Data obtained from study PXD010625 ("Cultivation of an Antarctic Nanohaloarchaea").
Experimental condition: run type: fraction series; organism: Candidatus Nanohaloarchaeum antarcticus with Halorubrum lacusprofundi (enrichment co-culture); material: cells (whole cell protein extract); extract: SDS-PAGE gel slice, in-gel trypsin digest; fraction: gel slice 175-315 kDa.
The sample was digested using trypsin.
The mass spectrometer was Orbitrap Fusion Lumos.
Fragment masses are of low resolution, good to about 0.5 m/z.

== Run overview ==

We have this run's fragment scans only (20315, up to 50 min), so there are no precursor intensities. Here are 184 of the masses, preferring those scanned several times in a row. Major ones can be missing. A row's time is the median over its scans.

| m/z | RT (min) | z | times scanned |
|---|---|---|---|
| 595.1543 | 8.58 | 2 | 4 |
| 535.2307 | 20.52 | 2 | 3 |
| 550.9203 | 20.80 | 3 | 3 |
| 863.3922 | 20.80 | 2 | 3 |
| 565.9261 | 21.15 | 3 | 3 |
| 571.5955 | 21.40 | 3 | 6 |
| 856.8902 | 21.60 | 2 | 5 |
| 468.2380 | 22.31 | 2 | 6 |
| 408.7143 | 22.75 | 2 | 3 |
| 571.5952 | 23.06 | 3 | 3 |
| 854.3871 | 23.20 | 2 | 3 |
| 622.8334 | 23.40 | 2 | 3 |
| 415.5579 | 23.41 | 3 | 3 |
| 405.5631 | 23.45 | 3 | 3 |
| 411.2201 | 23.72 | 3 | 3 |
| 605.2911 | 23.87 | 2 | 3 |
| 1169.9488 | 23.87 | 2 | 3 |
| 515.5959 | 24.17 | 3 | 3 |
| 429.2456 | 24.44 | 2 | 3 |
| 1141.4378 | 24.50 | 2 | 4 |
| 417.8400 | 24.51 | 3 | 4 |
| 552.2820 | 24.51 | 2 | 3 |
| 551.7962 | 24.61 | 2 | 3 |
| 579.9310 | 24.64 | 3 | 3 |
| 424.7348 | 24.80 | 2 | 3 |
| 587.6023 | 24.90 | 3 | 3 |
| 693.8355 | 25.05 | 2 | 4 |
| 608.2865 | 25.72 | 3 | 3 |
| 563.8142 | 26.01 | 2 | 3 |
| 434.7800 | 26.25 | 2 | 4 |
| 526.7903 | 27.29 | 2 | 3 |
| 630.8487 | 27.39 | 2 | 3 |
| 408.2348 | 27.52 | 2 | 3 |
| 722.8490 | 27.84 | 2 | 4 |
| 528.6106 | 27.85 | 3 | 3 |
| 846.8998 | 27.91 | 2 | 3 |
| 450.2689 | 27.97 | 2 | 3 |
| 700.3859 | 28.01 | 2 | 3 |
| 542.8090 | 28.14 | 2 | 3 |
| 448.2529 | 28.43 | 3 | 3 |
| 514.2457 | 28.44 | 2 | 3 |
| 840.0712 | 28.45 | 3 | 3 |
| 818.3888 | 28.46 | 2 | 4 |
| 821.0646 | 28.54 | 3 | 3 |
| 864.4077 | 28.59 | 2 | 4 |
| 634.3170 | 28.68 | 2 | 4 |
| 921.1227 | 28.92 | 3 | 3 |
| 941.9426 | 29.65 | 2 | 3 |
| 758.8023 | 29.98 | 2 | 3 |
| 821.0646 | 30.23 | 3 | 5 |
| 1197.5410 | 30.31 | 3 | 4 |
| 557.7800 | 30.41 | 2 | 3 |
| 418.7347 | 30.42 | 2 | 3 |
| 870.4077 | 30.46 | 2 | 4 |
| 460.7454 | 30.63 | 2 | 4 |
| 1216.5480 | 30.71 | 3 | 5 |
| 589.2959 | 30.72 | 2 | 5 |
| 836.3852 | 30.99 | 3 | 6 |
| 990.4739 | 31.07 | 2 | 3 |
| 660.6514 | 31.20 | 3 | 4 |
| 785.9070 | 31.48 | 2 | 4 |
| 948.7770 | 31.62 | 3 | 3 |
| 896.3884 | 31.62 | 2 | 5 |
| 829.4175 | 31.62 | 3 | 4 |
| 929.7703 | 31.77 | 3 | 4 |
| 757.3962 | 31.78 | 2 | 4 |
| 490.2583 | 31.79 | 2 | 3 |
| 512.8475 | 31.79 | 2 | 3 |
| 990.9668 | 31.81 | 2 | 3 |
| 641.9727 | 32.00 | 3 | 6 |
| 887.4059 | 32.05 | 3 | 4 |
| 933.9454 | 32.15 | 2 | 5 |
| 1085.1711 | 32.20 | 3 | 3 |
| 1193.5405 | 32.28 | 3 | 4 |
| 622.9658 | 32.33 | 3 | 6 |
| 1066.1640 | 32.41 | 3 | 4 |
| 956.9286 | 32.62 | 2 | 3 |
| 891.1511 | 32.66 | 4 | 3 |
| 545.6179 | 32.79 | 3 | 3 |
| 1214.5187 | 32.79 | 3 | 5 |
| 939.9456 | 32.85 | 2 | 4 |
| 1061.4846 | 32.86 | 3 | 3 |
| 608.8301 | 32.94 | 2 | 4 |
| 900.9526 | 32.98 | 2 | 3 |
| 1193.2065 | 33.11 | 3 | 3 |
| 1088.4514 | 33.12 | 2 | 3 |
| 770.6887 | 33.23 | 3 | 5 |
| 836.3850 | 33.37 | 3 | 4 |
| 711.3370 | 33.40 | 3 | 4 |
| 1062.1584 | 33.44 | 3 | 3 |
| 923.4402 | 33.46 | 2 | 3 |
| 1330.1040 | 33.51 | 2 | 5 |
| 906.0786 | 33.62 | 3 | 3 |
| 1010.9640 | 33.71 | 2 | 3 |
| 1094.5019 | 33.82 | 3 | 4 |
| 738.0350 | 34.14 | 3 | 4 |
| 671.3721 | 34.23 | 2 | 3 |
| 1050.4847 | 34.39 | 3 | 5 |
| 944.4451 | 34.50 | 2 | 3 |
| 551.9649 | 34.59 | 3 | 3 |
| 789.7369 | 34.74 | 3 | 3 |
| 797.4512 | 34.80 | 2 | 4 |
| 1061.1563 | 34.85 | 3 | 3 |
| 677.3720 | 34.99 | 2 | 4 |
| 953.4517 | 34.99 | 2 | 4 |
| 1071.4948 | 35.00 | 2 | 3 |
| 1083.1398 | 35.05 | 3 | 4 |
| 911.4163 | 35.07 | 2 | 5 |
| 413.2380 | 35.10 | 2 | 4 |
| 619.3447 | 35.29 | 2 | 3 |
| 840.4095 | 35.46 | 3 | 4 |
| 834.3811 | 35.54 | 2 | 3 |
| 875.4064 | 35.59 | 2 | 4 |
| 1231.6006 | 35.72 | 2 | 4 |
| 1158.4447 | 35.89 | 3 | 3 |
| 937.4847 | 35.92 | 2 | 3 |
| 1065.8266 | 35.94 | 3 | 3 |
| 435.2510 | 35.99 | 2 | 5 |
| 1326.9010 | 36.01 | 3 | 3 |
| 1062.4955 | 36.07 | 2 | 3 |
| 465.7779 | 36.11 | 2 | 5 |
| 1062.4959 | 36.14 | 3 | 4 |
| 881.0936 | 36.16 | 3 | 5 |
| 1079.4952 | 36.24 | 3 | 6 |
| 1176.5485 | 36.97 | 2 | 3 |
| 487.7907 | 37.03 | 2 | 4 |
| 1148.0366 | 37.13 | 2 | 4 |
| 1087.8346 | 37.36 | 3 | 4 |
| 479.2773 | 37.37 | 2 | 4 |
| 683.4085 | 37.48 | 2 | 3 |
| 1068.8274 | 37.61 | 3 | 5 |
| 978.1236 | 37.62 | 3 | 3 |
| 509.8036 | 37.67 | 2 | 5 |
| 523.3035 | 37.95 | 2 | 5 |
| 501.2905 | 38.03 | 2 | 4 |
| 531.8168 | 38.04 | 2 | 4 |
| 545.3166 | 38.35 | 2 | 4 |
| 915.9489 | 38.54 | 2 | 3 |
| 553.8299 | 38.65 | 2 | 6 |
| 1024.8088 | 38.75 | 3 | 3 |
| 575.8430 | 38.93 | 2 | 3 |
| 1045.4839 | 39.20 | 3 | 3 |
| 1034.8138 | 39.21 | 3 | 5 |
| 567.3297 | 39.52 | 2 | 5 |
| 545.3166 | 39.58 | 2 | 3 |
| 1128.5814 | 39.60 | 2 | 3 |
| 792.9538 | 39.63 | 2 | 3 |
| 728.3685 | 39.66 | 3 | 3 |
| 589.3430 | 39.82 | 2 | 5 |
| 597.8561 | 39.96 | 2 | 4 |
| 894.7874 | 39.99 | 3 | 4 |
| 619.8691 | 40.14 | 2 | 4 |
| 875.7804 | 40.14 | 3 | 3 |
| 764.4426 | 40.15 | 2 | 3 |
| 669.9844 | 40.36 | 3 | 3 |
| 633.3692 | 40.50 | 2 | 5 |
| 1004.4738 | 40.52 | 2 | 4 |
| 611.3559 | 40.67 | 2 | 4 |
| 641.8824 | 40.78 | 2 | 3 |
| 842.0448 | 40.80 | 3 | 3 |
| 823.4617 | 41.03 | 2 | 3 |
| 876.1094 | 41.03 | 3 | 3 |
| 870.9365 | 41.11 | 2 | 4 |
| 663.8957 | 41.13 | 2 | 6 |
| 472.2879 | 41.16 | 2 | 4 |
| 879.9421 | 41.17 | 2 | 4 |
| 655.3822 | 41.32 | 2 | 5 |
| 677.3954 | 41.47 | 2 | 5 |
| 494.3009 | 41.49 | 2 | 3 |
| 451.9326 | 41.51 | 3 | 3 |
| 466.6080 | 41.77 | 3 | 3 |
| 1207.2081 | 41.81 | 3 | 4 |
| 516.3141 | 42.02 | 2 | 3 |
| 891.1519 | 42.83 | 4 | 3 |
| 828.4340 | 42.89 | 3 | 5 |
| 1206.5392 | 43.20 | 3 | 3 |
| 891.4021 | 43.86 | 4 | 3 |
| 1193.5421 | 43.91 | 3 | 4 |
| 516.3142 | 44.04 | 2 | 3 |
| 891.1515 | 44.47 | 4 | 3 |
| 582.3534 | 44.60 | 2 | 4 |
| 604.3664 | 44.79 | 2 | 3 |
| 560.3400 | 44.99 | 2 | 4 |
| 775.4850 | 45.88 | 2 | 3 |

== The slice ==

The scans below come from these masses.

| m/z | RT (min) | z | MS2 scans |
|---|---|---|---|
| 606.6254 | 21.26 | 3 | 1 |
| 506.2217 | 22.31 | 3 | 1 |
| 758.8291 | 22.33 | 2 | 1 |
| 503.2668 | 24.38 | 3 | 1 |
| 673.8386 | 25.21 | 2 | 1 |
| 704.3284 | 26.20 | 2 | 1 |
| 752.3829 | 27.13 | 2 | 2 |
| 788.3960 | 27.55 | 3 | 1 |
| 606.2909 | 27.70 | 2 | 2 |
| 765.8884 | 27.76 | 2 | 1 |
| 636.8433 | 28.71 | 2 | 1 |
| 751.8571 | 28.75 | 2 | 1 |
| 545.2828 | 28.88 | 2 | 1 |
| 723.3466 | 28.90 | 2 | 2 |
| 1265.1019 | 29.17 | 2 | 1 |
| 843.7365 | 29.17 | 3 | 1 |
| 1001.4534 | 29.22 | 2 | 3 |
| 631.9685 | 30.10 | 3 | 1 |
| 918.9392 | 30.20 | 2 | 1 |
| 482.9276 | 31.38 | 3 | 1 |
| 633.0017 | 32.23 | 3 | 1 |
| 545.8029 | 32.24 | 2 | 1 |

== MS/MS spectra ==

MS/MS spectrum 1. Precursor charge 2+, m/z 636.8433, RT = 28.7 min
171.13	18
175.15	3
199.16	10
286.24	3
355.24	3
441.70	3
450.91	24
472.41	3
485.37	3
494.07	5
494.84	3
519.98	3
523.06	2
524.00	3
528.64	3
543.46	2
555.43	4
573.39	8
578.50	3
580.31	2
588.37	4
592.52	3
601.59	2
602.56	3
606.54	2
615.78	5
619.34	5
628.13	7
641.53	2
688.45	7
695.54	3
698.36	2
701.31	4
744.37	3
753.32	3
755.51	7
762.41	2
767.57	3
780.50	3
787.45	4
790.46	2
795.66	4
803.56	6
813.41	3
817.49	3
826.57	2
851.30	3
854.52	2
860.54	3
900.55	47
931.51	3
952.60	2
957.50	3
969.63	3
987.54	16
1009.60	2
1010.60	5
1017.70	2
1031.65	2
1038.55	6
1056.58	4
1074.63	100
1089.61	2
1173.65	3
Rank 1: VVSSPDDTALIR
Estimated confidence: high, 99%
Peak annotations:
171.13	18	a2
175.15	3	y1
199.16	10	b2
286.24	3	b3
355.24	3	b4-H2O
441.70	3	n/a
450.91	24	y8++
472.41	3	y4
485.37	3	n/a
494.07	5	n/a
494.84	3	n/a
519.98	3	n/a
523.06	2	n/a
524.00	3	n/a
528.64	3	n/a
543.46	2	n/a
555.43	4	y5-H2O
573.39	8	y5
578.50	3	n/a
580.31	2	n/a
588.37	4	n/a
592.52	3	n/a
601.59	2	n/a
602.56	3	n/a
606.54	2	n/a
615.78	5	n/a
619.34	5	n/a
628.13	7	n/a
641.53	2	n/a
688.45	7	y6
695.54	3	n/a
698.36	2	n/a
701.31	4	n/a
744.37	3	n/a
753.32	3	n/a
755.51	7	n/a
762.41	2	n/a
767.57	3	n/a
780.50	3	n/a
787.45	4	n/a
790.46	2	n/a
795.66	4	n/a
803.56	6	y7
813.41	3	n/a
817.49	3	n/a
826.57	2	n/a
851.30	3	n/a
854.52	2	b9-H2O
860.54	3	n/a
900.55	47	y8
931.51	3	n/a
952.60	2	n/a
957.50	3	a10
969.63	3	y9-H2O
987.54	16	y9
1009.60	2	n/a
1010.60	5	n/a
1017.70	2	n/a
1031.65	2	n/a
1038.55	6	n/a
1056.58	4	y10-H2O
1074.63	100	y10
1089.61	2	n/a
1173.65	3	y11

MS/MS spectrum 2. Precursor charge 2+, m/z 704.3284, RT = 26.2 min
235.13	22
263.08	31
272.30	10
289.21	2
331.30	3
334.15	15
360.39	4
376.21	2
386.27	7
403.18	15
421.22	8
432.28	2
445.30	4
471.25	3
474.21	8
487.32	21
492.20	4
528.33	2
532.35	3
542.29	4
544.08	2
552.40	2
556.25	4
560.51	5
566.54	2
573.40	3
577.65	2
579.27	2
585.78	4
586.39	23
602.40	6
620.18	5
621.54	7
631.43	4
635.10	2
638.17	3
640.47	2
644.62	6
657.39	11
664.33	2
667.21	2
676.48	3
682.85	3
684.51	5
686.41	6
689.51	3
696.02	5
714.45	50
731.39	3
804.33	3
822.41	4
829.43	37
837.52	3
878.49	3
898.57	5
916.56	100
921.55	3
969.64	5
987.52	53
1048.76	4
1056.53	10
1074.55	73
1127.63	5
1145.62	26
Rank 1: DFASASDGAVTNPR
Estimated confidence: high, 99%
Peak annotations:
235.13	22	a2
263.08	31	b2
272.30	10	y2
289.21	2	n/a
331.30	3	n/a
334.15	15	b3
360.39	4	n/a
376.21	2	n/a
386.27	7	y3
403.18	15	b4-H2O
421.22	8	b4
432.28	2	n/a
445.30	4	n/a
471.25	3	n/a
474.21	8	b5-H2O
487.32	21	y4
492.20	4	b5
528.33	2	n/a
532.35	3	n/a
542.29	4	n/a
544.08	2	n/a
552.40	2	n/a
556.25	4	n/a
560.51	5	n/a
566.54	2	n/a
573.40	3	y12++
577.65	2	n/a
579.27	2	b6
585.78	4	n/a
586.39	23	y5
602.40	6	n/a
620.18	5	n/a
621.54	7	n/a
631.43	4	n/a
635.10	2	n/a
638.17	3	n/a
640.47	2	y6-NH3
644.62	6	n/a
657.39	11	y6
664.33	2	n/a
667.21	2	n/a
676.48	3	n/a
682.85	3	n/a
684.51	5	n/a
686.41	6	n/a
689.51	3	n/a
696.02	5	n/a
714.45	50	y7
731.39	3	n/a
804.33	3	b9-H2O
822.41	4	b9
829.43	37	y8
837.52	3	n/a
878.49	3	n/a
898.57	5	y9-H2O
916.56	100	y9
921.55	3	b10
969.64	5	n/a
987.52	53	y10
1048.76	4	n/a
1056.53	10	y11-H2O
1074.55	73	y11
1127.63	5	y12-H2O
1145.62	26	y12

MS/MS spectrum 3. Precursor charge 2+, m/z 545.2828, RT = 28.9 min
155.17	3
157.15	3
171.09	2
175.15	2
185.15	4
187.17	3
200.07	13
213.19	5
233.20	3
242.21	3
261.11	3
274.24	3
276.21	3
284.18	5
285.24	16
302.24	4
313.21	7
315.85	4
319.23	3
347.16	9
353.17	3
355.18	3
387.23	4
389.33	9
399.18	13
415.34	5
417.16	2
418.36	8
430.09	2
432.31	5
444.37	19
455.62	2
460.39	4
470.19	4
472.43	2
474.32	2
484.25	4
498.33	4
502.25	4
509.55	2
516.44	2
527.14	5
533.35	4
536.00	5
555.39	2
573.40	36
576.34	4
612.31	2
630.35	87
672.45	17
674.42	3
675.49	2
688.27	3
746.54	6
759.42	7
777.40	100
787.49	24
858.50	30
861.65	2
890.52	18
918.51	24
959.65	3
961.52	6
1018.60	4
Rank 1: AGAIFPDAAEK
Estimated confidence: high, 99%
Peak annotations:
155.17	3	n/a
157.15	3	n/a
171.09	2	n/a
175.15	2	n/a
185.15	4	n/a
187.17	3	n/a
200.07	13	b3
213.19	5	n/a
233.20	3	n/a
242.21	3	n/a
261.11	3	n/a
274.24	3	n/a
276.21	3	y2
284.18	5	n/a
285.24	16	a4
302.24	4	n/a
313.21	7	b4
315.85	4	n/a
319.23	3	n/a
347.16	9	y3
353.17	3	n/a
355.18	3	n/a
387.23	4	n/a
389.33	9	y7++
399.18	13	n/a
415.34	5	n/a
417.16	2	n/a
418.36	8	y4
430.09	2	n/a
432.31	5	a5
444.37	19	n/a
455.62	2	n/a
460.39	4	b5
470.19	4	n/a
472.43	2	n/a
474.32	2	n/a
484.25	4	n/a
498.33	4	n/a
502.25	4	n/a
509.55	2	n/a
516.44	2	n/a
527.14	5	n/a
533.35	4	y5
536.00	5	n/a
555.39	2	n/a
573.40	36	n/a
576.34	4	n/a
612.31	2	y6-H2O
630.35	87	y6
672.45	17	b7
674.42	3	n/a
675.49	2	n/a
688.27	3	n/a
746.54	6	n/a
759.42	7	y7-H2O
777.40	100	y7
787.49	24	n/a
858.50	30	n/a
861.65	2	n/a
890.52	18	y8
918.51	24	n/a
959.65	3	n/a
961.52	6	y9
1018.60	4	y10

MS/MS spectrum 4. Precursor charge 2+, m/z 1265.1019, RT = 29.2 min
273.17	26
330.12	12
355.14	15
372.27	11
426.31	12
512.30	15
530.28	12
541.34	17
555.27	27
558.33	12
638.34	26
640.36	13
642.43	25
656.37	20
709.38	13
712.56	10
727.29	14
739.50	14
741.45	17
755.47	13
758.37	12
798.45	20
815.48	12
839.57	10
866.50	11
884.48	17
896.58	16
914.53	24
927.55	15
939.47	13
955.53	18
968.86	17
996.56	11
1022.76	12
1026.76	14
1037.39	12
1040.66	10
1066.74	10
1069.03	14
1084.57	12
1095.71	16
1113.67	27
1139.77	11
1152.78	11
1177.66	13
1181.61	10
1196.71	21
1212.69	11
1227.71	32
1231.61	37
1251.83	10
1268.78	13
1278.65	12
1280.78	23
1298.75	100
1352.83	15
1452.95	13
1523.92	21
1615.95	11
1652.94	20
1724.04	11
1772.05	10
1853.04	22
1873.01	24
Rank 1: SNAVEGVTGVKANAPGAEAETVEAEE
Estimated confidence: high, 99%
Peak annotations:
273.17	26	b3
330.12	12	n/a
355.14	15	b4-NH3
372.27	11	b4
426.31	12	n/a
512.30	15	n/a
530.28	12	a6
541.34	17	b6-NH3
555.27	27	n/a
558.33	12	b6
638.34	26	n/a
640.36	13	b7-NH3
642.43	25	n/a
656.37	20	n/a
709.38	13	n/a
712.56	10	n/a
727.29	14	n/a
739.50	14	n/a
741.45	17	b8-NH3
755.47	13	n/a
758.37	12	b8
798.45	20	b9-NH3
815.48	12	b9
839.57	10	n/a
866.50	11	n/a
884.48	17	n/a
896.58	16	b10-H2O
914.53	24	b10
927.55	15	n/a
939.47	13	n/a
955.53	18	n/a
968.86	17	n/a
996.56	11	n/a
1022.76	12	n/a
1026.76	14	n/a
1037.39	12	n/a
1040.66	10	n/a
1066.74	10	n/a
1069.03	14	n/a
1084.57	12	n/a
1095.71	16	b12-H2O
1113.67	27	b12
1139.77	11	n/a
1152.78	11	n/a
1177.66	13	n/a
1181.61	10	n/a
1196.71	21	n/a
1212.69	11	n/a
1227.71	32	b13
1231.61	37	y12
1251.83	10	n/a
1268.78	13	n/a
1278.65	12	n/a
1280.78	23	b14-H2O
1298.75	100	b14
1352.83	15	n/a
1452.95	13	b16
1523.92	21	b17
1615.95	11	y16
1652.94	20	b18
1724.04	11	b19
1772.05	10	y18
1853.04	22	b20
1873.01	24	y19

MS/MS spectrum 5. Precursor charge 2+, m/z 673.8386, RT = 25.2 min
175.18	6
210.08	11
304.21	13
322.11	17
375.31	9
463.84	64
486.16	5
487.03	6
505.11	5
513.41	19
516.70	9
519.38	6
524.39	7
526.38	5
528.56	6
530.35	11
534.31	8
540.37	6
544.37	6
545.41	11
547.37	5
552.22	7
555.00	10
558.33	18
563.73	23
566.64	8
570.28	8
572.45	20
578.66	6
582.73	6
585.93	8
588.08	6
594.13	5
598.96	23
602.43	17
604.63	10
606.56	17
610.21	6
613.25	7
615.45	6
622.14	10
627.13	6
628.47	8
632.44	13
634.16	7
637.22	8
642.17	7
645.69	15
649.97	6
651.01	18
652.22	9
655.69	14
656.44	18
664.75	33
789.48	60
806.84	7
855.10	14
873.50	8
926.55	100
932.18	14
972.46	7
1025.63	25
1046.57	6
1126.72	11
Rank 1: GYTVHDEAVISR
Estimated confidence: high, 99%
Peak annotations:
175.18	6	y1
210.08	11	n/a
304.21	13	b3-H2O
322.11	17	b3
375.31	9	y3
463.84	64	y8++
486.16	5	n/a
487.03	6	n/a
505.11	5	n/a
513.41	19	y9++
516.70	9	n/a
519.38	6	n/a
524.39	7	n/a
526.38	5	n/a
528.56	6	n/a
530.35	11	a5
534.31	8	n/a
540.37	6	b5-H2O
544.37	6	n/a
545.41	11	y5
547.37	5	n/a
552.22	7	n/a
555.00	10	y10-H2O++
558.33	18	b5
563.73	23	n/a
566.64	8	n/a
570.28	8	n/a
572.45	20	n/a
578.66	6	n/a
582.73	6	n/a
585.93	8	n/a
588.08	6	n/a
594.13	5	n/a
598.96	23	n/a
602.43	17	n/a
604.63	10	n/a
606.56	17	n/a
610.21	6	n/a
613.25	7	n/a
615.45	6	n/a
622.14	10	n/a
627.13	6	n/a
628.47	8	n/a
632.44	13	n/a
634.16	7	n/a
637.22	8	n/a
642.17	7	n/a
645.69	15	n/a
649.97	6	n/a
651.01	18	n/a
652.22	9	n/a
655.69	14	n/a
656.44	18	y6-H2O
664.75	33	precursor-H2O++
789.48	60	y7
806.84	7	n/a
855.10	14	n/a
873.50	8	b8
926.55	100	y8
932.18	14	n/a
972.46	7	b9
1025.63	25	y9
1046.57	6	n/a
1126.72	11	y10

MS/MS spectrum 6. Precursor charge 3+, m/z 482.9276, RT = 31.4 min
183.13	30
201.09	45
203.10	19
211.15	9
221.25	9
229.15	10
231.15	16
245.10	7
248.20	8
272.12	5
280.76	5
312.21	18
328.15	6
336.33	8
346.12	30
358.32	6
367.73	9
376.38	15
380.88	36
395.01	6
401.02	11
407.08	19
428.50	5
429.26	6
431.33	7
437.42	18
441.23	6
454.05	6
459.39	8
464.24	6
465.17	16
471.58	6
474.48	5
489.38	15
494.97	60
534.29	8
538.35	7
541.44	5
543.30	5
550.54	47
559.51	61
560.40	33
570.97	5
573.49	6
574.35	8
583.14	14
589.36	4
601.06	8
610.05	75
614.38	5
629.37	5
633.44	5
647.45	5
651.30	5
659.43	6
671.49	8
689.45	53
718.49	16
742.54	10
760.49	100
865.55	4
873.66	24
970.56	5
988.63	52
Rank 1: EVTEDIAEALKTK
Estimated confidence: high, 99%
Peak annotations:
183.13	30	n/a
201.09	45	a2
203.10	19	n/a
211.15	9	b2-H2O
221.25	9	n/a
229.15	10	b2
231.15	16	y2-NH3
245.10	7	n/a
248.20	8	y2
272.12	5	n/a
280.76	5	y5++
312.21	18	b3-H2O
328.15	6	n/a
336.33	8	n/a
346.12	30	n/a
358.32	6	y3-H2O
367.73	9	n/a
376.38	15	y3
380.88	36	y7++
395.01	6	n/a
401.02	11	n/a
407.08	19	y11+++
428.50	5	n/a
429.26	6	n/a
431.33	7	n/a
437.42	18	y8++
441.23	6	b4-H2O
454.05	6	n/a
459.39	8	n/a
464.24	6	n/a
465.17	16	n/a
471.58	6	n/a
474.48	5	n/a
489.38	15	y4
494.97	60	y9++
534.29	8	n/a
538.35	7	n/a
541.44	5	n/a
543.30	5	n/a
550.54	47	n/a
559.51	61	y10++
560.40	33	y5
570.97	5	n/a
573.49	6	n/a
574.35	8	b5
583.14	14	n/a
589.36	4	n/a
601.06	8	n/a
610.05	75	y11++
614.38	5	n/a
629.37	5	n/a
633.44	5	n/a
647.45	5	n/a
651.30	5	n/a
659.43	6	y12++
671.49	8	n/a
689.45	53	y6
718.49	16	n/a
742.54	10	n/a
760.49	100	y7
865.55	4	n/a
873.66	24	y8
970.56	5	y9-H2O
988.63	52	y9

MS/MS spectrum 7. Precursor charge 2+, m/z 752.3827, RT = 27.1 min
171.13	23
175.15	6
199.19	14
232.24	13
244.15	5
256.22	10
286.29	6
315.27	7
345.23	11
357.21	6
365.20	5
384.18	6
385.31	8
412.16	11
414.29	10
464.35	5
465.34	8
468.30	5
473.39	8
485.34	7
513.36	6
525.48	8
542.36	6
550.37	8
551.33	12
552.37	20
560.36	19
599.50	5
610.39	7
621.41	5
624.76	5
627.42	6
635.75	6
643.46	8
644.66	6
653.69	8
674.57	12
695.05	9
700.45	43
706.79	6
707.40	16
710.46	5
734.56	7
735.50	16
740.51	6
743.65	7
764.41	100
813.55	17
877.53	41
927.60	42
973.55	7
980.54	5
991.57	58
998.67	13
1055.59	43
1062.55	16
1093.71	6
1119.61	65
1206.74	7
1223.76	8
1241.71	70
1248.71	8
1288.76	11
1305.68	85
Rank 1: no peptide assigned

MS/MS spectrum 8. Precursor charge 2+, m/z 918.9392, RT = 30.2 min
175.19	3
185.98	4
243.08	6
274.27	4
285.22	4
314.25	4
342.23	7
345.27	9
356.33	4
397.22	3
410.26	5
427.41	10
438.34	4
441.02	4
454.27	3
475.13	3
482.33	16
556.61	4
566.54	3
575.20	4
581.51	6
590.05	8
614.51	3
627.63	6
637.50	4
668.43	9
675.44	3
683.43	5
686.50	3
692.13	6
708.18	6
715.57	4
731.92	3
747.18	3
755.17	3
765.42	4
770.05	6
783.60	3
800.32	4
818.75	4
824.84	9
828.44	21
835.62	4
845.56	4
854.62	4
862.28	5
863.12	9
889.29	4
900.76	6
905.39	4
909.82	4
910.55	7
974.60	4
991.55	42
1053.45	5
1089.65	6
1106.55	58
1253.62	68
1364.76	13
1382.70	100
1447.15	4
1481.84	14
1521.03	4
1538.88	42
Rank 1: IGQGVEFDYC(+57.02)SVHAVR
Estimated confidence: high, 99%
Peak annotations:
175.19	3	y1
185.98	4	n/a
243.08	6	n/a
274.27	4	y2
285.22	4	n/a
314.25	4	n/a
342.23	7	n/a
345.27	9	y3
356.33	4	b4
397.22	3	n/a
410.26	5	n/a
427.41	10	a5
438.34	4	b5-NH3
441.02	4	n/a
454.27	3	n/a
475.13	3	n/a
482.33	16	y4
556.61	4	n/a
566.54	3	n/a
575.20	4	n/a
581.51	6	y5
590.05	8	n/a
614.51	3	n/a
627.63	6	n/a
637.50	4	n/a
668.43	9	y6
675.44	3	n/a
683.43	5	n/a
686.50	3	n/a
692.13	6	n/a
708.18	6	n/a
715.57	4	n/a
731.92	3	n/a
747.18	3	n/a
755.17	3	n/a
765.42	4	n/a
770.05	6	y13++
783.60	3	n/a
800.32	4	n/a
818.75	4	n/a
824.84	9	y14-H2O++
828.44	21	y7
835.62	4	n/a
845.56	4	n/a
854.62	4	n/a
862.28	5	n/a
863.12	9	n/a
889.29	4	n/a
900.76	6	n/a
905.39	4	n/a
909.82	4	n/a
910.55	7	n/a
974.60	4	y8-NH3
991.55	42	y8
1053.45	5	n/a
1089.65	6	n/a
1106.55	58	y9
1253.62	68	y10
1364.76	13	y11-H2O
1382.70	100	y11
1447.15	4	n/a
1481.84	14	y12
1521.03	4	n/a
1538.88	42	y13

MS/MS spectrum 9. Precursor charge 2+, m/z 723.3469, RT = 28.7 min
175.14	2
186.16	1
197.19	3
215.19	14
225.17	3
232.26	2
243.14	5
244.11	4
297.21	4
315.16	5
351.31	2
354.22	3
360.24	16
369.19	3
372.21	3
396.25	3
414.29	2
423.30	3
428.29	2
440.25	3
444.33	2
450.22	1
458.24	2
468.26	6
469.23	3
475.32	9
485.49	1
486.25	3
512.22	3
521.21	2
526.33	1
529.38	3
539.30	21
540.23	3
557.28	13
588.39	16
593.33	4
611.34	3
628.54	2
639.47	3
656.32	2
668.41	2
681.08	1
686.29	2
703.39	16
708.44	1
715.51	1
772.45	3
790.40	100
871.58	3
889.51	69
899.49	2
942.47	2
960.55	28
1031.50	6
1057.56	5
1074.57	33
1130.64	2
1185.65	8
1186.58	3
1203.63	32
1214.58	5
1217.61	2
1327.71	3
Rank 1: EIENAVSDIDGAGR
Estimated confidence: high, 99%
Peak annotations:
175.14	2	y1
186.16	1	n/a
197.19	3	n/a
215.19	14	a2 or y2-NH3
225.17	3	b2-H2O
232.26	2	y2
243.14	5	b2
244.11	4	n/a
297.21	4	n/a
315.16	5	n/a
351.31	2	n/a
354.22	3	b3-H2O
360.24	16	y4
369.19	3	n/a
372.21	3	b3
396.25	3	n/a
414.29	2	n/a
423.30	3	n/a
428.29	2	n/a
440.25	3	n/a
444.33	2	n/a
450.22	1	n/a
458.24	2	n/a
468.26	6	b4-H2O
469.23	3	n/a
475.32	9	y5
485.49	1	n/a
486.25	3	b4
512.22	3	n/a
521.21	2	n/a
526.33	1	n/a
529.38	3	a5
539.30	21	b5-H2O
540.23	3	n/a
557.28	13	b5
588.39	16	y6
593.33	4	y12-H2O++
611.34	3	n/a
628.54	2	n/a
639.47	3	b6-NH3
656.32	2	n/a
668.41	2	n/a
681.08	1	n/a
686.29	2	n/a
703.39	16	y7
708.44	1	n/a
715.51	1	n/a
772.45	3	y8-H2O
790.40	100	y8
871.58	3	y9-H2O
889.51	69	y9
899.49	2	n/a
942.47	2	y10-H2O
960.55	28	y10
1031.50	6	n/a
1057.56	5	y11-NH3
1074.57	33	y11
1130.64	2	n/a
1185.65	8	y12-H2O
1186.58	3	n/a
1203.63	32	y12
1214.58	5	b12
1217.61	2	n/a
1327.71	3	n/a

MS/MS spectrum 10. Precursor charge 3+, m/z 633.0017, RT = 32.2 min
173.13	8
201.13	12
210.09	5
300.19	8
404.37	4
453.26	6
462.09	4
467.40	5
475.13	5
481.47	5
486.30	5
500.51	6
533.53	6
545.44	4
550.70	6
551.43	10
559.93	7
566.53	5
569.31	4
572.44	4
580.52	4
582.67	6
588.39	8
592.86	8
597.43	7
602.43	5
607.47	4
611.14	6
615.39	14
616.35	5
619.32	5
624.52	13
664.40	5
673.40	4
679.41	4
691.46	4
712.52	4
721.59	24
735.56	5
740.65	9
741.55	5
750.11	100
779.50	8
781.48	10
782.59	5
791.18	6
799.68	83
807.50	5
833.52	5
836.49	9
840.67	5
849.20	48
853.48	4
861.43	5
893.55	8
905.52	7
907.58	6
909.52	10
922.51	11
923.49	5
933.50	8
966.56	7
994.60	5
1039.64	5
Rank 1: SLVVGPEDLEHYAGVRR
Estimated confidence: fairly high, 90%
Peak annotations:
173.13	8	a2
201.13	12	b2
210.09	5	n/a
300.19	8	b3
404.37	4	n/a
453.26	6	n/a
462.09	4	n/a
467.40	5	n/a
475.13	5	n/a
481.47	5	n/a
486.30	5	n/a
500.51	6	n/a
533.53	6	n/a
545.44	4	n/a
550.70	6	n/a
551.43	10	n/a
559.93	7	n/a
566.53	5	n/a
569.31	4	n/a
572.44	4	n/a
580.52	4	n/a
582.67	6	n/a
588.39	8	n/a
592.86	8	n/a
597.43	7	n/a
602.43	5	n/a
607.47	4	n/a
611.14	6	n/a
615.39	14	n/a
616.35	5	n/a
619.32	5	n/a
624.52	13	n/a
664.40	5	n/a
673.40	4	n/a
679.41	4	n/a
691.46	4	n/a
712.52	4	n/a
721.59	24	y12++ or y6
735.56	5	n/a
740.65	9	n/a
741.55	5	n/a
750.11	100	y13++
779.50	8	n/a
781.48	10	n/a
782.59	5	n/a
791.18	6	n/a
799.68	83	y14++
807.50	5	n/a
833.52	5	n/a
836.49	9	n/a
840.67	5	n/a
849.20	48	y15++
853.48	4	n/a
861.43	5	n/a
893.55	8	n/a
905.52	7	y16++
907.58	6	n/a
909.52	10	n/a
922.51	11	n/a
923.49	5	n/a
933.50	8	n/a
966.56	7	n/a
994.60	5	n/a
1039.64	5	b10

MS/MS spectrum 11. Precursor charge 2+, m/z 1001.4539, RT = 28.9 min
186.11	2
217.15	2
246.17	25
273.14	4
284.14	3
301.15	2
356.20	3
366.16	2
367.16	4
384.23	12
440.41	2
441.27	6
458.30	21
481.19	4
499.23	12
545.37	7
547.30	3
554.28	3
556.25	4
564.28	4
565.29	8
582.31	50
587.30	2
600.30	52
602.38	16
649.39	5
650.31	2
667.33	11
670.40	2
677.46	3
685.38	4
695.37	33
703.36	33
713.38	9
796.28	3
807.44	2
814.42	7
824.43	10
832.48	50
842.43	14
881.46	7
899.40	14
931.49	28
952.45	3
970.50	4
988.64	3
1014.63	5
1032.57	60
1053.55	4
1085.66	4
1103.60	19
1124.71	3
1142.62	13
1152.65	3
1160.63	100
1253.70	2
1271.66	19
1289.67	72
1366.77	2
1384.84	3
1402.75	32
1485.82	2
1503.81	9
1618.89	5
Rank 1: unassigned

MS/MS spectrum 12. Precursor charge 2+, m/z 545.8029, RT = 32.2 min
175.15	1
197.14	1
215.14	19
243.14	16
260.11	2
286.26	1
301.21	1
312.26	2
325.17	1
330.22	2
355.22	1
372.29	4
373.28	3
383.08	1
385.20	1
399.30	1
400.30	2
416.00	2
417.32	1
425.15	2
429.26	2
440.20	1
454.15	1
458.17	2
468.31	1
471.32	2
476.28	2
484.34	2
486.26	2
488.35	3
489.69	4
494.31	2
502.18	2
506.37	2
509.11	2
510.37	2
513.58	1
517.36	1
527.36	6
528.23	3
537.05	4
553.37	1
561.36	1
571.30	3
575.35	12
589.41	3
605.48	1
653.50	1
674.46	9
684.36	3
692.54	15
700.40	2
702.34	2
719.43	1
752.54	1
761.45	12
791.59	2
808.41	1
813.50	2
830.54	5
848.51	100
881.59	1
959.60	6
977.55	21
Rank 1: LESSVSDLLK
Estimated confidence: high, 99%
Peak annotations:
175.15	1	n/a
197.14	1	n/a
215.14	19	a2
243.14	16	b2
260.11	2	n/a
286.26	1	n/a
301.21	1	n/a
312.26	2	n/a
325.17	1	n/a
330.22	2	b3
355.22	1	n/a
372.29	4	y7-H2O++
373.28	3	y3
383.08	1	n/a
385.20	1	n/a
399.30	1	n/a
400.30	2	n/a
416.00	2	n/a
417.32	1	n/a
425.15	2	n/a
429.26	2	n/a
440.20	1	n/a
454.15	1	n/a
458.17	2	n/a
468.31	1	n/a
471.32	2	n/a
476.28	2	n/a
484.34	2	n/a
486.26	2	n/a
488.35	3	y4
489.69	4	n/a
494.31	2	n/a
502.18	2	n/a
506.37	2	n/a
509.11	2	n/a
510.37	2	n/a
513.58	1	n/a
517.36	1	n/a
527.36	6	n/a
528.23	3	n/a
537.05	4	precursor-H2O++
553.37	1	n/a
561.36	1	n/a
571.30	3	n/a
575.35	12	y5
589.41	3	n/a
605.48	1	n/a
653.50	1	n/a
674.46	9	y6
684.36	3	n/a
692.54	15	n/a
700.40	2	n/a
702.34	2	n/a
719.43	1	n/a
752.54	1	n/a
761.45	12	y7
791.59	2	n/a
808.41	1	n/a
813.50	2	n/a
830.54	5	y8-H2O
848.51	100	y8
881.59	1	n/a
959.60	6	y9-H2O
977.55	21	y9

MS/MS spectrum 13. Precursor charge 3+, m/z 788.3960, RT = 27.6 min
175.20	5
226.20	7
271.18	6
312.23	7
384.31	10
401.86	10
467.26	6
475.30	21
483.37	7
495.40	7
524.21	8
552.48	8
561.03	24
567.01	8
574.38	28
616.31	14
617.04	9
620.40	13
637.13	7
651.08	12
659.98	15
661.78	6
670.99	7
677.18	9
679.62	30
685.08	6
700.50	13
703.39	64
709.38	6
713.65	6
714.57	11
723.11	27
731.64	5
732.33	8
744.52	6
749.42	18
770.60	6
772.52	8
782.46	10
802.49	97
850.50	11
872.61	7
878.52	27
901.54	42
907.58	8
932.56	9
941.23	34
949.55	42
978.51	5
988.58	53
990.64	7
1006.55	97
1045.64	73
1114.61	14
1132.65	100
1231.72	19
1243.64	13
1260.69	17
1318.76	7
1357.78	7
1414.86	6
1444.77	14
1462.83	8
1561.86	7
Rank 1: VGNLVHEEAGPQSGSVVEVYHR
Estimated confidence: high, 99%
Peak annotations:
175.20	5	y1
226.20	7	n/a
271.18	6	b3
312.23	7	y2
384.31	10	b4
401.86	10	y6++
467.26	6	n/a
475.30	21	y3
483.37	7	b5
495.40	7	n/a
524.21	8	n/a
552.48	8	b11++
561.03	24	n/a
567.01	8	y10++
574.38	28	y4
616.31	14	b12++
617.04	9	n/a
620.40	13	b6
637.13	7	n/a
651.08	12	b13-H2O++
659.98	15	b13++
661.78	6	n/a
670.99	7	n/a
677.18	9	n/a
679.62	30	y12++ or b14-H2O++
685.08	6	n/a
700.50	13	n/a
703.39	64	y5
709.38	6	n/a
713.65	6	n/a
714.57	11	n/a
723.11	27	b15-H2O++
731.64	5	n/a
732.33	8	n/a
744.52	6	n/a
749.42	18	b7
770.60	6	n/a
772.52	8	b16-H2O++
782.46	10	precursor-H2O+++
802.49	97	y6
850.50	11	a8
872.61	7	y16++
878.52	27	b8
901.54	42	y7
907.58	8	n/a
932.56	9	n/a
941.23	34	y17++
949.55	42	b9
978.51	5	a10
988.58	53	y8
990.64	7	y18++
1006.55	97	b10
1045.64	73	y9
1114.61	14	y10-H2O
1132.65	100	y10
1231.72	19	b12
1243.64	13	y11-NH3
1260.69	17	y11
1318.76	7	b13
1357.78	7	y12
1414.86	6	y13
1444.77	14	b15-H2O
1462.83	8	b15
1561.86	7	b16

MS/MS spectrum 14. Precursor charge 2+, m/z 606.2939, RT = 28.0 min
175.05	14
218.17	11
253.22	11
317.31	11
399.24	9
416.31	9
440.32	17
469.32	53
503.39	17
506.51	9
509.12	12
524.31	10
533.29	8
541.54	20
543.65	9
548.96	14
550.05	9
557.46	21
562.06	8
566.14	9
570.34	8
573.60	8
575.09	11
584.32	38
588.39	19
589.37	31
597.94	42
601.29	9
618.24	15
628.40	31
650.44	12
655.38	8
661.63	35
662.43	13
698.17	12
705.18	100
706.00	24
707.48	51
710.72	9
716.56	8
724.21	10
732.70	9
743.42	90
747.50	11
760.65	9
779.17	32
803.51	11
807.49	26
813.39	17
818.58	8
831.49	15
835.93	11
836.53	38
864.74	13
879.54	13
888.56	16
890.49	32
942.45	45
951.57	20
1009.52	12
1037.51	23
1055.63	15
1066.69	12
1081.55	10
Rank 1: LRENDDFFR
Estimated confidence: high, 99%
Peak annotations:
175.05	14	y1
218.17	11	n/a
253.22	11	b2-NH3
317.31	11	n/a
399.24	9	b3
416.31	9	n/a
440.32	17	n/a
469.32	53	y3
503.39	17	n/a
506.51	9	n/a
509.12	12	n/a
524.31	10	n/a
533.29	8	n/a
541.54	20	n/a
543.65	9	n/a
548.96	14	n/a
550.05	9	n/a
557.46	21	n/a
562.06	8	n/a
566.14	9	n/a
570.34	8	n/a
573.60	8	n/a
575.09	11	n/a
584.32	38	y4
588.39	19	n/a
589.37	31	n/a
597.94	42	n/a
601.29	9	n/a
618.24	15	n/a
628.40	31	b5
650.44	12	n/a
655.38	8	n/a
661.63	35	n/a
662.43	13	n/a
698.17	12	n/a
705.18	100	n/a
706.00	24	n/a
707.48	51	n/a
710.72	9	n/a
716.56	8	n/a
724.21	10	n/a
732.70	9	n/a
743.42	90	b6
747.50	11	n/a
760.65	9	n/a
779.17	32	n/a
803.51	11	n/a
807.49	26	n/a
813.39	17	y6
818.58	8	n/a
831.49	15	n/a
835.93	11	n/a
836.53	38	n/a
864.74	13	n/a
879.54	13	n/a
888.56	16	n/a
890.49	32	b7
942.45	45	y7
951.57	20	n/a
1009.52	12	a8
1037.51	23	b8
1055.63	15	n/a
1066.69	12	n/a
1081.55	10	y8-NH3

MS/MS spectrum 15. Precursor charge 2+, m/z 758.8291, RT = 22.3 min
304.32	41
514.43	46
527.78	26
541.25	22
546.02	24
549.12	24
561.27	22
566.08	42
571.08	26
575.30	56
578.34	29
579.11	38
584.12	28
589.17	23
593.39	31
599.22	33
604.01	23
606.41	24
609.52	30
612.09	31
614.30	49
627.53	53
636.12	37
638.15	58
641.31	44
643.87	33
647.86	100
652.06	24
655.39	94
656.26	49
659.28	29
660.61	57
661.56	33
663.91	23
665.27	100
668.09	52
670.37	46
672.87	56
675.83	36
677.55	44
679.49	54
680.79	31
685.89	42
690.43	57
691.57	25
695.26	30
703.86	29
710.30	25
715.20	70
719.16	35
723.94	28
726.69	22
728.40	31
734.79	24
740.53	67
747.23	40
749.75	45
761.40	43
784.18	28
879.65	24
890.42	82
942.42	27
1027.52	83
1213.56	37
Rank 1: SDSSLHEADVGDER
Estimated confidence: high, 99%
Peak annotations:
304.32	41	y2
514.43	46	y9++
527.78	26	n/a
541.25	22	n/a
546.02	24	n/a
549.12	24	n/a
561.27	22	n/a
566.08	42	n/a
571.08	26	y10++
575.30	56	y5
578.34	29	n/a
579.11	38	n/a
584.12	28	n/a
589.17	23	n/a
593.39	31	n/a
599.22	33	n/a
604.01	23	n/a
606.41	24	n/a
609.52	30	n/a
612.09	31	n/a
614.30	49	y11++
627.53	53	n/a
636.12	37	n/a
638.15	58	n/a
641.31	44	n/a
643.87	33	n/a
647.86	100	n/a
652.06	24	n/a
655.39	94	n/a
656.26	49	n/a
659.28	29	n/a
660.61	57	n/a
661.56	33	n/a
663.91	23	n/a
665.27	100	n/a
668.09	52	n/a
670.37	46	n/a
672.87	56	n/a
675.83	36	n/a
677.55	44	n/a
679.49	54	n/a
680.79	31	n/a
685.89	42	n/a
690.43	57	y6
691.57	25	y6 isotope
695.26	30	n/a
703.86	29	n/a
710.30	25	n/a
715.20	70	n/a
719.16	35	n/a
723.94	28	n/a
726.69	22	n/a
728.40	31	n/a
734.79	24	n/a
740.53	67	n/a
747.23	40	n/a
749.75	45	precursor-H2O++
761.40	43	y7
784.18	28	n/a
879.65	24	n/a
890.42	82	y8
942.42	27	b9
1027.52	83	y9
1213.56	37	b12

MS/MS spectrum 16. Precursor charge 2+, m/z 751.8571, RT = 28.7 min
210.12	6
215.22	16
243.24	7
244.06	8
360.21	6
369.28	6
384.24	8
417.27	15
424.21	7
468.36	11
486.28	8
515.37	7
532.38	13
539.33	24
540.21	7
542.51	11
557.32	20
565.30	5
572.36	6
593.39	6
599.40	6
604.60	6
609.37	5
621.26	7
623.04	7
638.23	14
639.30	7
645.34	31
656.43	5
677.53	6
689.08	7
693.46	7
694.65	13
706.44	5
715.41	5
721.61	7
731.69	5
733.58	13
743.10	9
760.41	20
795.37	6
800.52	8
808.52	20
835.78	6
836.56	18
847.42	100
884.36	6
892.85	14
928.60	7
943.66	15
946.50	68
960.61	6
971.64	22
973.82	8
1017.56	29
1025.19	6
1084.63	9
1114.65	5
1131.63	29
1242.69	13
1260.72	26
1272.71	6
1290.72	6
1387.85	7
Relative to scan 9, this peptide measures about 57.02 Da heavier. The peaks in common include that scan's b2, b4, b5 and y4. Shifted by that mass: scan 9's y5 to 532.38, y6 to 645.34, y7 to 760.41, y8 to 847.42, y9 to 946.50.
Rank 1: EIENAVSDID(+57.02)GAGR
Estimated confidence: low, 50%
Peak annotations:
210.12	6	n/a
215.22	16	a2 or y2-NH3
243.24	7	b2
244.06	8	n/a
360.21	6	y4
369.28	6	n/a
384.24	8	n/a
417.27	15	n/a
424.21	7	y8++
468.36	11	b4-H2O
486.28	8	b4
515.37	7	y5-NH3
532.38	13	y5
539.33	24	b5-H2O
540.21	7	n/a
542.51	11	n/a
557.32	20	b5
565.30	5	n/a
572.36	6	n/a
593.39	6	n/a
599.40	6	n/a
604.60	6	n/a
609.37	5	n/a
621.26	7	n/a
623.04	7	n/a
638.23	14	b6-H2O
639.30	7	n/a
645.34	31	y6
656.43	5	b6
677.53	6	n/a
689.08	7	n/a
693.46	7	n/a
694.65	13	n/a
706.44	5	n/a
715.41	5	a7
721.61	7	n/a
731.69	5	n/a
733.58	13	n/a
743.10	9	precursor-H2O++
760.41	20	y7
795.37	6	n/a
800.52	8	n/a
808.52	20	n/a
835.78	6	n/a
836.56	18	n/a
847.42	100	y8
884.36	6	n/a
892.85	14	n/a
928.60	7	y9-H2O
943.66	15	n/a
946.50	68	y9
960.61	6	n/a
971.64	22	b9
973.82	8	n/a
1017.56	29	y10
1025.19	6	n/a
1084.63	9	n/a
1114.65	5	y11-NH3
1131.63	29	y11
1242.69	13	y12-H2O
1260.72	26	y12
1272.71	6	n/a
1290.72	6	n/a
1387.85	7	n/a

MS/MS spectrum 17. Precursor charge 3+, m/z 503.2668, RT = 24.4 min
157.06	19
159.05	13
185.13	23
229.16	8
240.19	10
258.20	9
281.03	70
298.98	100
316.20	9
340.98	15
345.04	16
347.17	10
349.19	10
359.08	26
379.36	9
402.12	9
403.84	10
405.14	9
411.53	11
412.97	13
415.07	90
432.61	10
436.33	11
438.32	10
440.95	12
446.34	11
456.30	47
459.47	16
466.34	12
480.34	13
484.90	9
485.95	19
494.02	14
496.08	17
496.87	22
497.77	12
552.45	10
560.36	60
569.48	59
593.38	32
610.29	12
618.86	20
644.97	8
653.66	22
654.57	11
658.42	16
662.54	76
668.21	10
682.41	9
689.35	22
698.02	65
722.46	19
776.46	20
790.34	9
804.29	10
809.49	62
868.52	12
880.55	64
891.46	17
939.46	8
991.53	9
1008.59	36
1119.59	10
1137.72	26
Rank 1: no peptide assigned

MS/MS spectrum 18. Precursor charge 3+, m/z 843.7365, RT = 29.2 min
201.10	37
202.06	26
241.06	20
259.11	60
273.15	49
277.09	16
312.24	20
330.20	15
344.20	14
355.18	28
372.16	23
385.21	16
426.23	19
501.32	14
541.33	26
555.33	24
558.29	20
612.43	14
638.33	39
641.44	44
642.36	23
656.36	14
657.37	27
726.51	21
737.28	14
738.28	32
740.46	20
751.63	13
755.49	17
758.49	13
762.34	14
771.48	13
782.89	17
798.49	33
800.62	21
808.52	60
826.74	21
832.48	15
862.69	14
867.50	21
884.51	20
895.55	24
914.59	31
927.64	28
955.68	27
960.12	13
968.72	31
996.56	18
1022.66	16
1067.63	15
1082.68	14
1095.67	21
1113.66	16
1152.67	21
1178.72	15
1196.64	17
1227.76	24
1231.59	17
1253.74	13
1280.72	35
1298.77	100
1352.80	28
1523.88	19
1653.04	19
The same neutral mass as scan 4, in a different charge state and at about the same time. Recurring here: scan 4's b8, b10, b12, b13, b14, b17, b18 and y12.
Rank 1: SNAVEGVTGVKANAPGAEAETVEAEE
Estimated confidence: high, 99%
Peak annotations:
201.10	37	n/a
202.06	26	n/a
241.06	20	n/a
259.11	60	y2-H2O
273.15	49	b3
277.09	16	y2
312.24	20	n/a
330.20	15	y3-H2O
344.20	14	a4
355.18	28	b4-NH3
372.16	23	b4
385.21	16	n/a
426.23	19	n/a
501.32	14	b5
541.33	26	b6-NH3
555.33	24	n/a
558.29	20	b6
612.43	14	n/a
638.33	39	n/a
641.44	44	n/a
642.36	23	n/a
656.36	14	n/a
657.37	27	b7
726.51	21	n/a
737.28	14	n/a
738.28	32	n/a
740.46	20	b8-H2O
751.63	13	n/a
755.49	17	n/a
758.49	13	b8
762.34	14	b17++
771.48	13	n/a
782.89	17	n/a
798.49	33	b9-NH3
800.62	21	n/a
808.52	60	y16++
826.74	21	n/a
832.48	15	n/a
862.69	14	b19++
867.50	21	n/a
884.51	20	n/a
895.55	24	n/a
914.59	31	b10
927.64	28	n/a
955.68	27	n/a
960.12	13	n/a
968.72	31	b21-H2O++
996.56	18	n/a
1022.66	16	n/a
1067.63	15	n/a
1082.68	14	b23-H2O++
1095.67	21	b12-H2O
1113.66	16	b12
1152.67	21	n/a
1178.72	15	n/a
1196.64	17	n/a
1227.76	24	b13
1231.59	17	y12
1253.74	13	n/a
1280.72	35	b14-H2O
1298.77	100	b14
1352.80	28	n/a
1523.88	19	b17
1653.04	19	b18

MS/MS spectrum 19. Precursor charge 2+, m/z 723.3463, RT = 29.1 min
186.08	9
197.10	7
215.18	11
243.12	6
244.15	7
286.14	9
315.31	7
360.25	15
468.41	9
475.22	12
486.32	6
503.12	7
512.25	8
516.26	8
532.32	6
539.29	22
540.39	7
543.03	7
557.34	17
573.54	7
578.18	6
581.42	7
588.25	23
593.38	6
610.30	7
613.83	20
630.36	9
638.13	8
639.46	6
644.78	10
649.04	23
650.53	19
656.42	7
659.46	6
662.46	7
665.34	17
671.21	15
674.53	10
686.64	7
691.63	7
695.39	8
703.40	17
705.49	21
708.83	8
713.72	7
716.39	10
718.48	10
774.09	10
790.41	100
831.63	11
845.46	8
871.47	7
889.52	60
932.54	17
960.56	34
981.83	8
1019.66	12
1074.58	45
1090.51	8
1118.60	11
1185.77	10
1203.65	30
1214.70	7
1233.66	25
The same precursor as scan 9 and at about the same time. Recurring here: that scan's y5, y6, y7, y8, y9, y10, y11 and y12.
Rank 1: EIENAVSDIDGAGR
Estimated confidence: high, 99%
Peak annotations:
186.08	9	n/a
197.10	7	n/a
215.18	11	a2 or y2-NH3
243.12	6	b2
244.15	7	n/a
286.14	9	y3-NH3
315.31	7	n/a
360.25	15	y4
468.41	9	b4-H2O
475.22	12	y5
486.32	6	b4
503.12	7	n/a
512.25	8	n/a
516.26	8	n/a
532.32	6	n/a
539.29	22	b5-H2O
540.39	7	n/a
543.03	7	n/a
557.34	17	b5
573.54	7	n/a
578.18	6	n/a
581.42	7	n/a
588.25	23	y6
593.38	6	y12-H2O++
610.30	7	n/a
613.83	20	n/a
630.36	9	n/a
638.13	8	n/a
639.46	6	b6-NH3
644.78	10	n/a
649.04	23	n/a
650.53	19	n/a
656.42	7	b6
659.46	6	n/a
662.46	7	n/a
665.34	17	n/a
671.21	15	n/a
674.53	10	n/a
686.64	7	n/a
691.63	7	n/a
695.39	8	n/a
703.40	17	y7
705.49	21	n/a
708.83	8	n/a
713.72	7	n/a
716.39	10	n/a
718.48	10	n/a
774.09	10	n/a
790.41	100	y8
831.63	11	n/a
845.46	8	n/a
871.47	7	y9-H2O
889.52	60	y9
932.54	17	n/a
960.56	34	y10
981.83	8	n/a
1019.66	12	n/a
1074.58	45	y11
1090.51	8	n/a
1118.60	11	n/a
1185.77	10	n/a
1203.65	30	y12
1214.70	7	b12
1233.66	25	n/a

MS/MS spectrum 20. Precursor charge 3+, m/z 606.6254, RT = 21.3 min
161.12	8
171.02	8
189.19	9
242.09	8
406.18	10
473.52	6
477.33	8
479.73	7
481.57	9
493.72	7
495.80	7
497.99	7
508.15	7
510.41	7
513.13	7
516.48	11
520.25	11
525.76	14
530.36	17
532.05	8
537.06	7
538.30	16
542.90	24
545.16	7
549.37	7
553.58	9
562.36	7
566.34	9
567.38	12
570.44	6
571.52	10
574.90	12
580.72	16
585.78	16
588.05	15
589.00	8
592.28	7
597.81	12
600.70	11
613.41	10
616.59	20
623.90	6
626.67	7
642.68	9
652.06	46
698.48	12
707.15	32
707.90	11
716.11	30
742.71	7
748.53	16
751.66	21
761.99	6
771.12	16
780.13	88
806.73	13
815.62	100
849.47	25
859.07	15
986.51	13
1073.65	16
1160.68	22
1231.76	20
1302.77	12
Rank 1: TSAGAQAASSHTGTLAGSDK
Estimated confidence: high, 99%
Peak annotations:
161.12	8	a2
171.02	8	n/a
189.19	9	b2
242.09	8	n/a
406.18	10	y4
473.52	6	n/a
477.33	8	y5
479.73	7	n/a
481.57	9	n/a
493.72	7	y10++
495.80	7	n/a
497.99	7	n/a
508.15	7	n/a
510.41	7	n/a
513.13	7	n/a
516.48	11	b6
520.25	11	n/a
525.76	14	n/a
530.36	17	n/a
532.05	8	n/a
537.06	7	n/a
538.30	16	n/a
542.90	24	n/a
545.16	7	n/a
549.37	7	n/a
553.58	9	n/a
562.36	7	n/a
566.34	9	n/a
567.38	12	n/a
570.44	6	b7-NH3
571.52	10	n/a
574.90	12	n/a
580.72	16	y12++
585.78	16	n/a
588.05	15	n/a
589.00	8	n/a
592.28	7	n/a
597.81	12	n/a
600.70	11	precursor-H2O+++
613.41	10	n/a
616.59	20	y13++
623.90	6	n/a
626.67	7	n/a
642.68	9	n/a
652.06	46	y14++
698.48	12	n/a
707.15	32	b16++
707.90	11	n/a
716.11	30	y15++
742.71	7	y16-H2O++
748.53	16	y8
751.66	21	y16++
761.99	6	n/a
771.12	16	y17-H2O++
780.13	88	y17++
806.73	13	y18-H2O++
815.62	100	y18++
849.47	25	y9
859.07	15	y19++
986.51	13	y10
1073.65	16	y11
1160.68	22	y12
1231.76	20	y13
1302.77	12	y14

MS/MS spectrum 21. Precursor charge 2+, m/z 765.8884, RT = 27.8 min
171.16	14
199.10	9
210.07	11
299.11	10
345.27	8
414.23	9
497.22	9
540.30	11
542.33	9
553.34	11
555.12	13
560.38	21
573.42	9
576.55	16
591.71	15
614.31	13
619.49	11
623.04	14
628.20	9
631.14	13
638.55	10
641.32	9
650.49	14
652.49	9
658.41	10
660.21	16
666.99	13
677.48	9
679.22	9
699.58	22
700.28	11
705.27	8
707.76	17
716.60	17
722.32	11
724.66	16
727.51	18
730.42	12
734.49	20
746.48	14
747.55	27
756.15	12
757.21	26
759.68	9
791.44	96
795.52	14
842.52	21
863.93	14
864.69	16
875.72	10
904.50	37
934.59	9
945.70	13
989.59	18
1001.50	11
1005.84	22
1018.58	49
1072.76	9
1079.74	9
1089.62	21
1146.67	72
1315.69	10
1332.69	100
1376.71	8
Rank 1: VVGEGGNLGM(+57.02)SQLGR
Estimated confidence: low, 60%
Runners-up: VVGE(+57.02)GGNLGMSQLGR (very low, 5%)
The site of the modification is ambiguous.
Peak annotations under the best match:
171.16	14	a2
199.10	9	b2
210.07	11	n/a
299.11	10	n/a
345.27	8	y3
414.23	9	a5
497.22	9	n/a
540.30	11	n/a
542.33	9	y5-H2O
553.34	11	n/a
555.12	13	n/a
560.38	21	y5
573.42	9	n/a
576.55	16	n/a
591.71	15	n/a
614.31	13	n/a
619.49	11	n/a
623.04	14	n/a
628.20	9	n/a
631.14	13	n/a
638.55	10	y12++
641.32	9	n/a
650.49	14	n/a
652.49	9	n/a
658.41	10	n/a
660.21	16	n/a
666.99	13	y13++
677.48	9	n/a
679.22	9	n/a
699.58	22	n/a
700.28	11	n/a
705.27	8	n/a
707.76	17	n/a
716.60	17	y14++
722.32	11	n/a
724.66	16	n/a
727.51	18	n/a
730.42	12	y6-H2O
734.49	20	n/a
746.48	14	n/a
747.55	27	n/a
756.15	12	n/a
757.21	26	precursor-H2O++
759.68	9	n/a
791.44	96	n/a
795.52	14	n/a
842.52	21	n/a
863.93	14	n/a
864.69	16	n/a
875.72	10	n/a
904.50	37	n/a
934.59	9	n/a
945.70	13	n/a
989.59	18	n/a
1001.50	11	n/a
1005.84	22	n/a
1018.58	49	n/a
1072.76	9	n/a
1079.74	9	n/a
1089.62	21	y10
1146.67	72	y11
1315.69	10	y13-NH3
1332.69	100	y13
1376.71	8	n/a

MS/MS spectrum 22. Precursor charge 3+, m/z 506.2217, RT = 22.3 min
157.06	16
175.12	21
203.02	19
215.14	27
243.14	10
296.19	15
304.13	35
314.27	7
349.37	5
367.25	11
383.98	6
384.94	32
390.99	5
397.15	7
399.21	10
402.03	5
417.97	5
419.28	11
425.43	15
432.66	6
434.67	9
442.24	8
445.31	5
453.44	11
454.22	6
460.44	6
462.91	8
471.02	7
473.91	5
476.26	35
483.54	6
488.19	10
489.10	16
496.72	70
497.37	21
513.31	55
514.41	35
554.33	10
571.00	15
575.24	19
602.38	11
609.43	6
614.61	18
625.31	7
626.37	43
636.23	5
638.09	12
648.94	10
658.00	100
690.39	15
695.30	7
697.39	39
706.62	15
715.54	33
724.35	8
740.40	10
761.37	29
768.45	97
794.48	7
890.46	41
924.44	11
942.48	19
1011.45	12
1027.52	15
Same neutral mass as scan 15, in a different charge state and at about the same time. Recurring here: scan 15's y2, y5, y6, y7, y8, y9, y10++ and y11++.
Rank 1: SDSSLHEADVGDER
Estimated confidence: high, 99%
Peak annotations:
157.06	16	y1-H2O
175.12	21	y1
203.02	19	b2
215.14	27	n/a
243.14	10	n/a
296.19	15	n/a
304.13	35	y2
314.27	7	b6++
349.37	5	n/a
367.25	11	n/a
383.98	6	n/a
384.94	32	n/a
390.99	5	n/a
397.15	7	n/a
399.21	10	n/a
402.03	5	n/a
417.97	5	n/a
419.28	11	y3
425.43	15	n/a
432.66	6	n/a
434.67	9	n/a
442.24	8	n/a
445.31	5	n/a
453.44	11	n/a
454.22	6	n/a
460.44	6	n/a
462.91	8	b9-H2O++
471.02	7	n/a
473.91	5	n/a
476.26	35	y4
483.54	6	n/a
488.19	10	n/a
489.10	16	n/a
496.72	70	n/a
497.37	21	n/a
513.31	55	n/a
514.41	35	n/a
554.33	10	n/a
571.00	15	y10++
575.24	19	y5
602.38	11	n/a
609.43	6	b6-H2O
614.61	18	y11++
625.31	7	n/a
626.37	43	n/a
636.23	5	n/a
638.09	12	n/a
648.94	10	y12-H2O++
658.00	100	y12++
690.39	15	y6
695.30	7	n/a
697.39	39	n/a
706.62	15	n/a
715.54	33	y13++
724.35	8	n/a
740.40	10	n/a
761.37	29	y7
768.45	97	n/a
794.48	7	n/a
890.46	41	y8
924.44	11	b9-H2O
942.48	19	b9
1011.45	12	n/a
1027.52	15	y9

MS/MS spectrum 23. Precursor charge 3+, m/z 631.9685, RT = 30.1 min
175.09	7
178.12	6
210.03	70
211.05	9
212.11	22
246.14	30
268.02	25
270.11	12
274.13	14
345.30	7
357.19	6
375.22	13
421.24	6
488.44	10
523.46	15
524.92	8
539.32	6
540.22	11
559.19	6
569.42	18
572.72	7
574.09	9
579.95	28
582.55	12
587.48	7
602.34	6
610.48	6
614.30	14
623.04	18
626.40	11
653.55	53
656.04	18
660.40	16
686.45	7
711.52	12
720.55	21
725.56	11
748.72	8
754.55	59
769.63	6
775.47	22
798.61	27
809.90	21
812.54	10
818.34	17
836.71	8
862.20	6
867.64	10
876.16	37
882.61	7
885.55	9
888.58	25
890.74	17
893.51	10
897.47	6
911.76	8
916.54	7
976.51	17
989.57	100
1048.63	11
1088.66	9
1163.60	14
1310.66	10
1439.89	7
Against scan 8, the neutral mass is about 57.02 Da heavier. Recurring here: scan 8's y1, y2 and y3. Shifted by that mass: scan 8's y4 to 539.32, y6 to 725.56, y7 to 885.55, y8 to 1048.63, y9 to 1163.60.
Rank 1: IGQGVEFDYC(+57.02)SVH(+57.02)AVR
Estimated confidence: fairly high, 90%
Peak annotations:
175.09	7	y1
178.12	6	n/a
210.03	70	n/a
211.05	9	n/a
212.11	22	n/a
246.14	30	n/a
268.02	25	n/a
270.11	12	y4++
274.13	14	y2
345.30	7	y3
357.19	6	n/a
375.22	13	n/a
421.24	6	n/a
488.44	10	n/a
523.46	15	n/a
524.92	8	y8++
539.32	6	y4
540.22	11	n/a
559.19	6	n/a
569.42	18	n/a
572.72	7	n/a
574.09	9	n/a
579.95	28	n/a
582.55	12	y9++
587.48	7	n/a
602.34	6	n/a
610.48	6	n/a
614.30	14	n/a
623.04	18	n/a
626.40	11	n/a
653.55	53	n/a
656.04	18	y10++
660.40	16	n/a
686.45	7	n/a
711.52	12	y11-H2O++
720.55	21	y11++
725.56	11	y6
748.72	8	n/a
754.55	59	n/a
769.63	6	n/a
775.47	22	b13++
798.61	27	y13++
809.90	21	n/a
812.54	10	n/a
818.34	17	n/a
836.71	8	n/a
862.20	6	n/a
867.64	10	n/a
876.16	37	n/a
882.61	7	n/a
885.55	9	y7
888.58	25	n/a
890.74	17	y15++
893.51	10	n/a
897.47	6	n/a
911.76	8	n/a
916.54	7	n/a
976.51	17	n/a
989.57	100	n/a
1048.63	11	y8
1088.66	9	n/a
1163.60	14	y9
1310.66	10	y10
1439.89	7	n/a

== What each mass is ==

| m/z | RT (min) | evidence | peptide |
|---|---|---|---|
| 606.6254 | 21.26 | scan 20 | TSAGAQAASSHTGTLAGSDK |
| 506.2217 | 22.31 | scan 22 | SDSSLHEADVGDER |
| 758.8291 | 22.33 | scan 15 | SDSSLHEADVGDER |
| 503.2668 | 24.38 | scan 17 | not assigned |
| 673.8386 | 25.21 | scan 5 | GYTVHDEAVISR |
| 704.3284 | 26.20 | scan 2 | DFASASDGAVTNPR |
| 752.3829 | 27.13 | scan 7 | not assigned |
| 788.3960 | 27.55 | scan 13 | VGNLVHEEAGPQSGSVVEVYHR |
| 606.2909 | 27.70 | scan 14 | LRENDDFFR |
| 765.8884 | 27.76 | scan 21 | VVGEGGNLGM(+57.02)SQLGR (uncertain) |
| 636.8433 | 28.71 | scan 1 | VVSSPDDTALIR |
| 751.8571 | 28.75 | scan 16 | EIENAVSDID(+57.02)GAGR (uncertain) |
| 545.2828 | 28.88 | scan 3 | AGAIFPDAAEK |
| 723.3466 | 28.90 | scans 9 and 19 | EIENAVSDIDGAGR |
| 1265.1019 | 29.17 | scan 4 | SNAVEGVTGVKANAPGAEAETVEAEE |
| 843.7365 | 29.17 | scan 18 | SNAVEGVTGVKANAPGAEAETVEAEE |
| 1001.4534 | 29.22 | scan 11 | not assigned |
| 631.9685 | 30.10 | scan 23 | IGQGVEFDYC(+57.02)SVH(+57.02)AVR |
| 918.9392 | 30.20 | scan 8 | IGQGVEFDYC(+57.02)SVHAVR |
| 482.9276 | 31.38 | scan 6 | EVTEDIAEALKTK |
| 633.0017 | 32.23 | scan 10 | SLVVGPEDLEHYAGVRR |
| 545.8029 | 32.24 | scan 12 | LESSVSDLLK |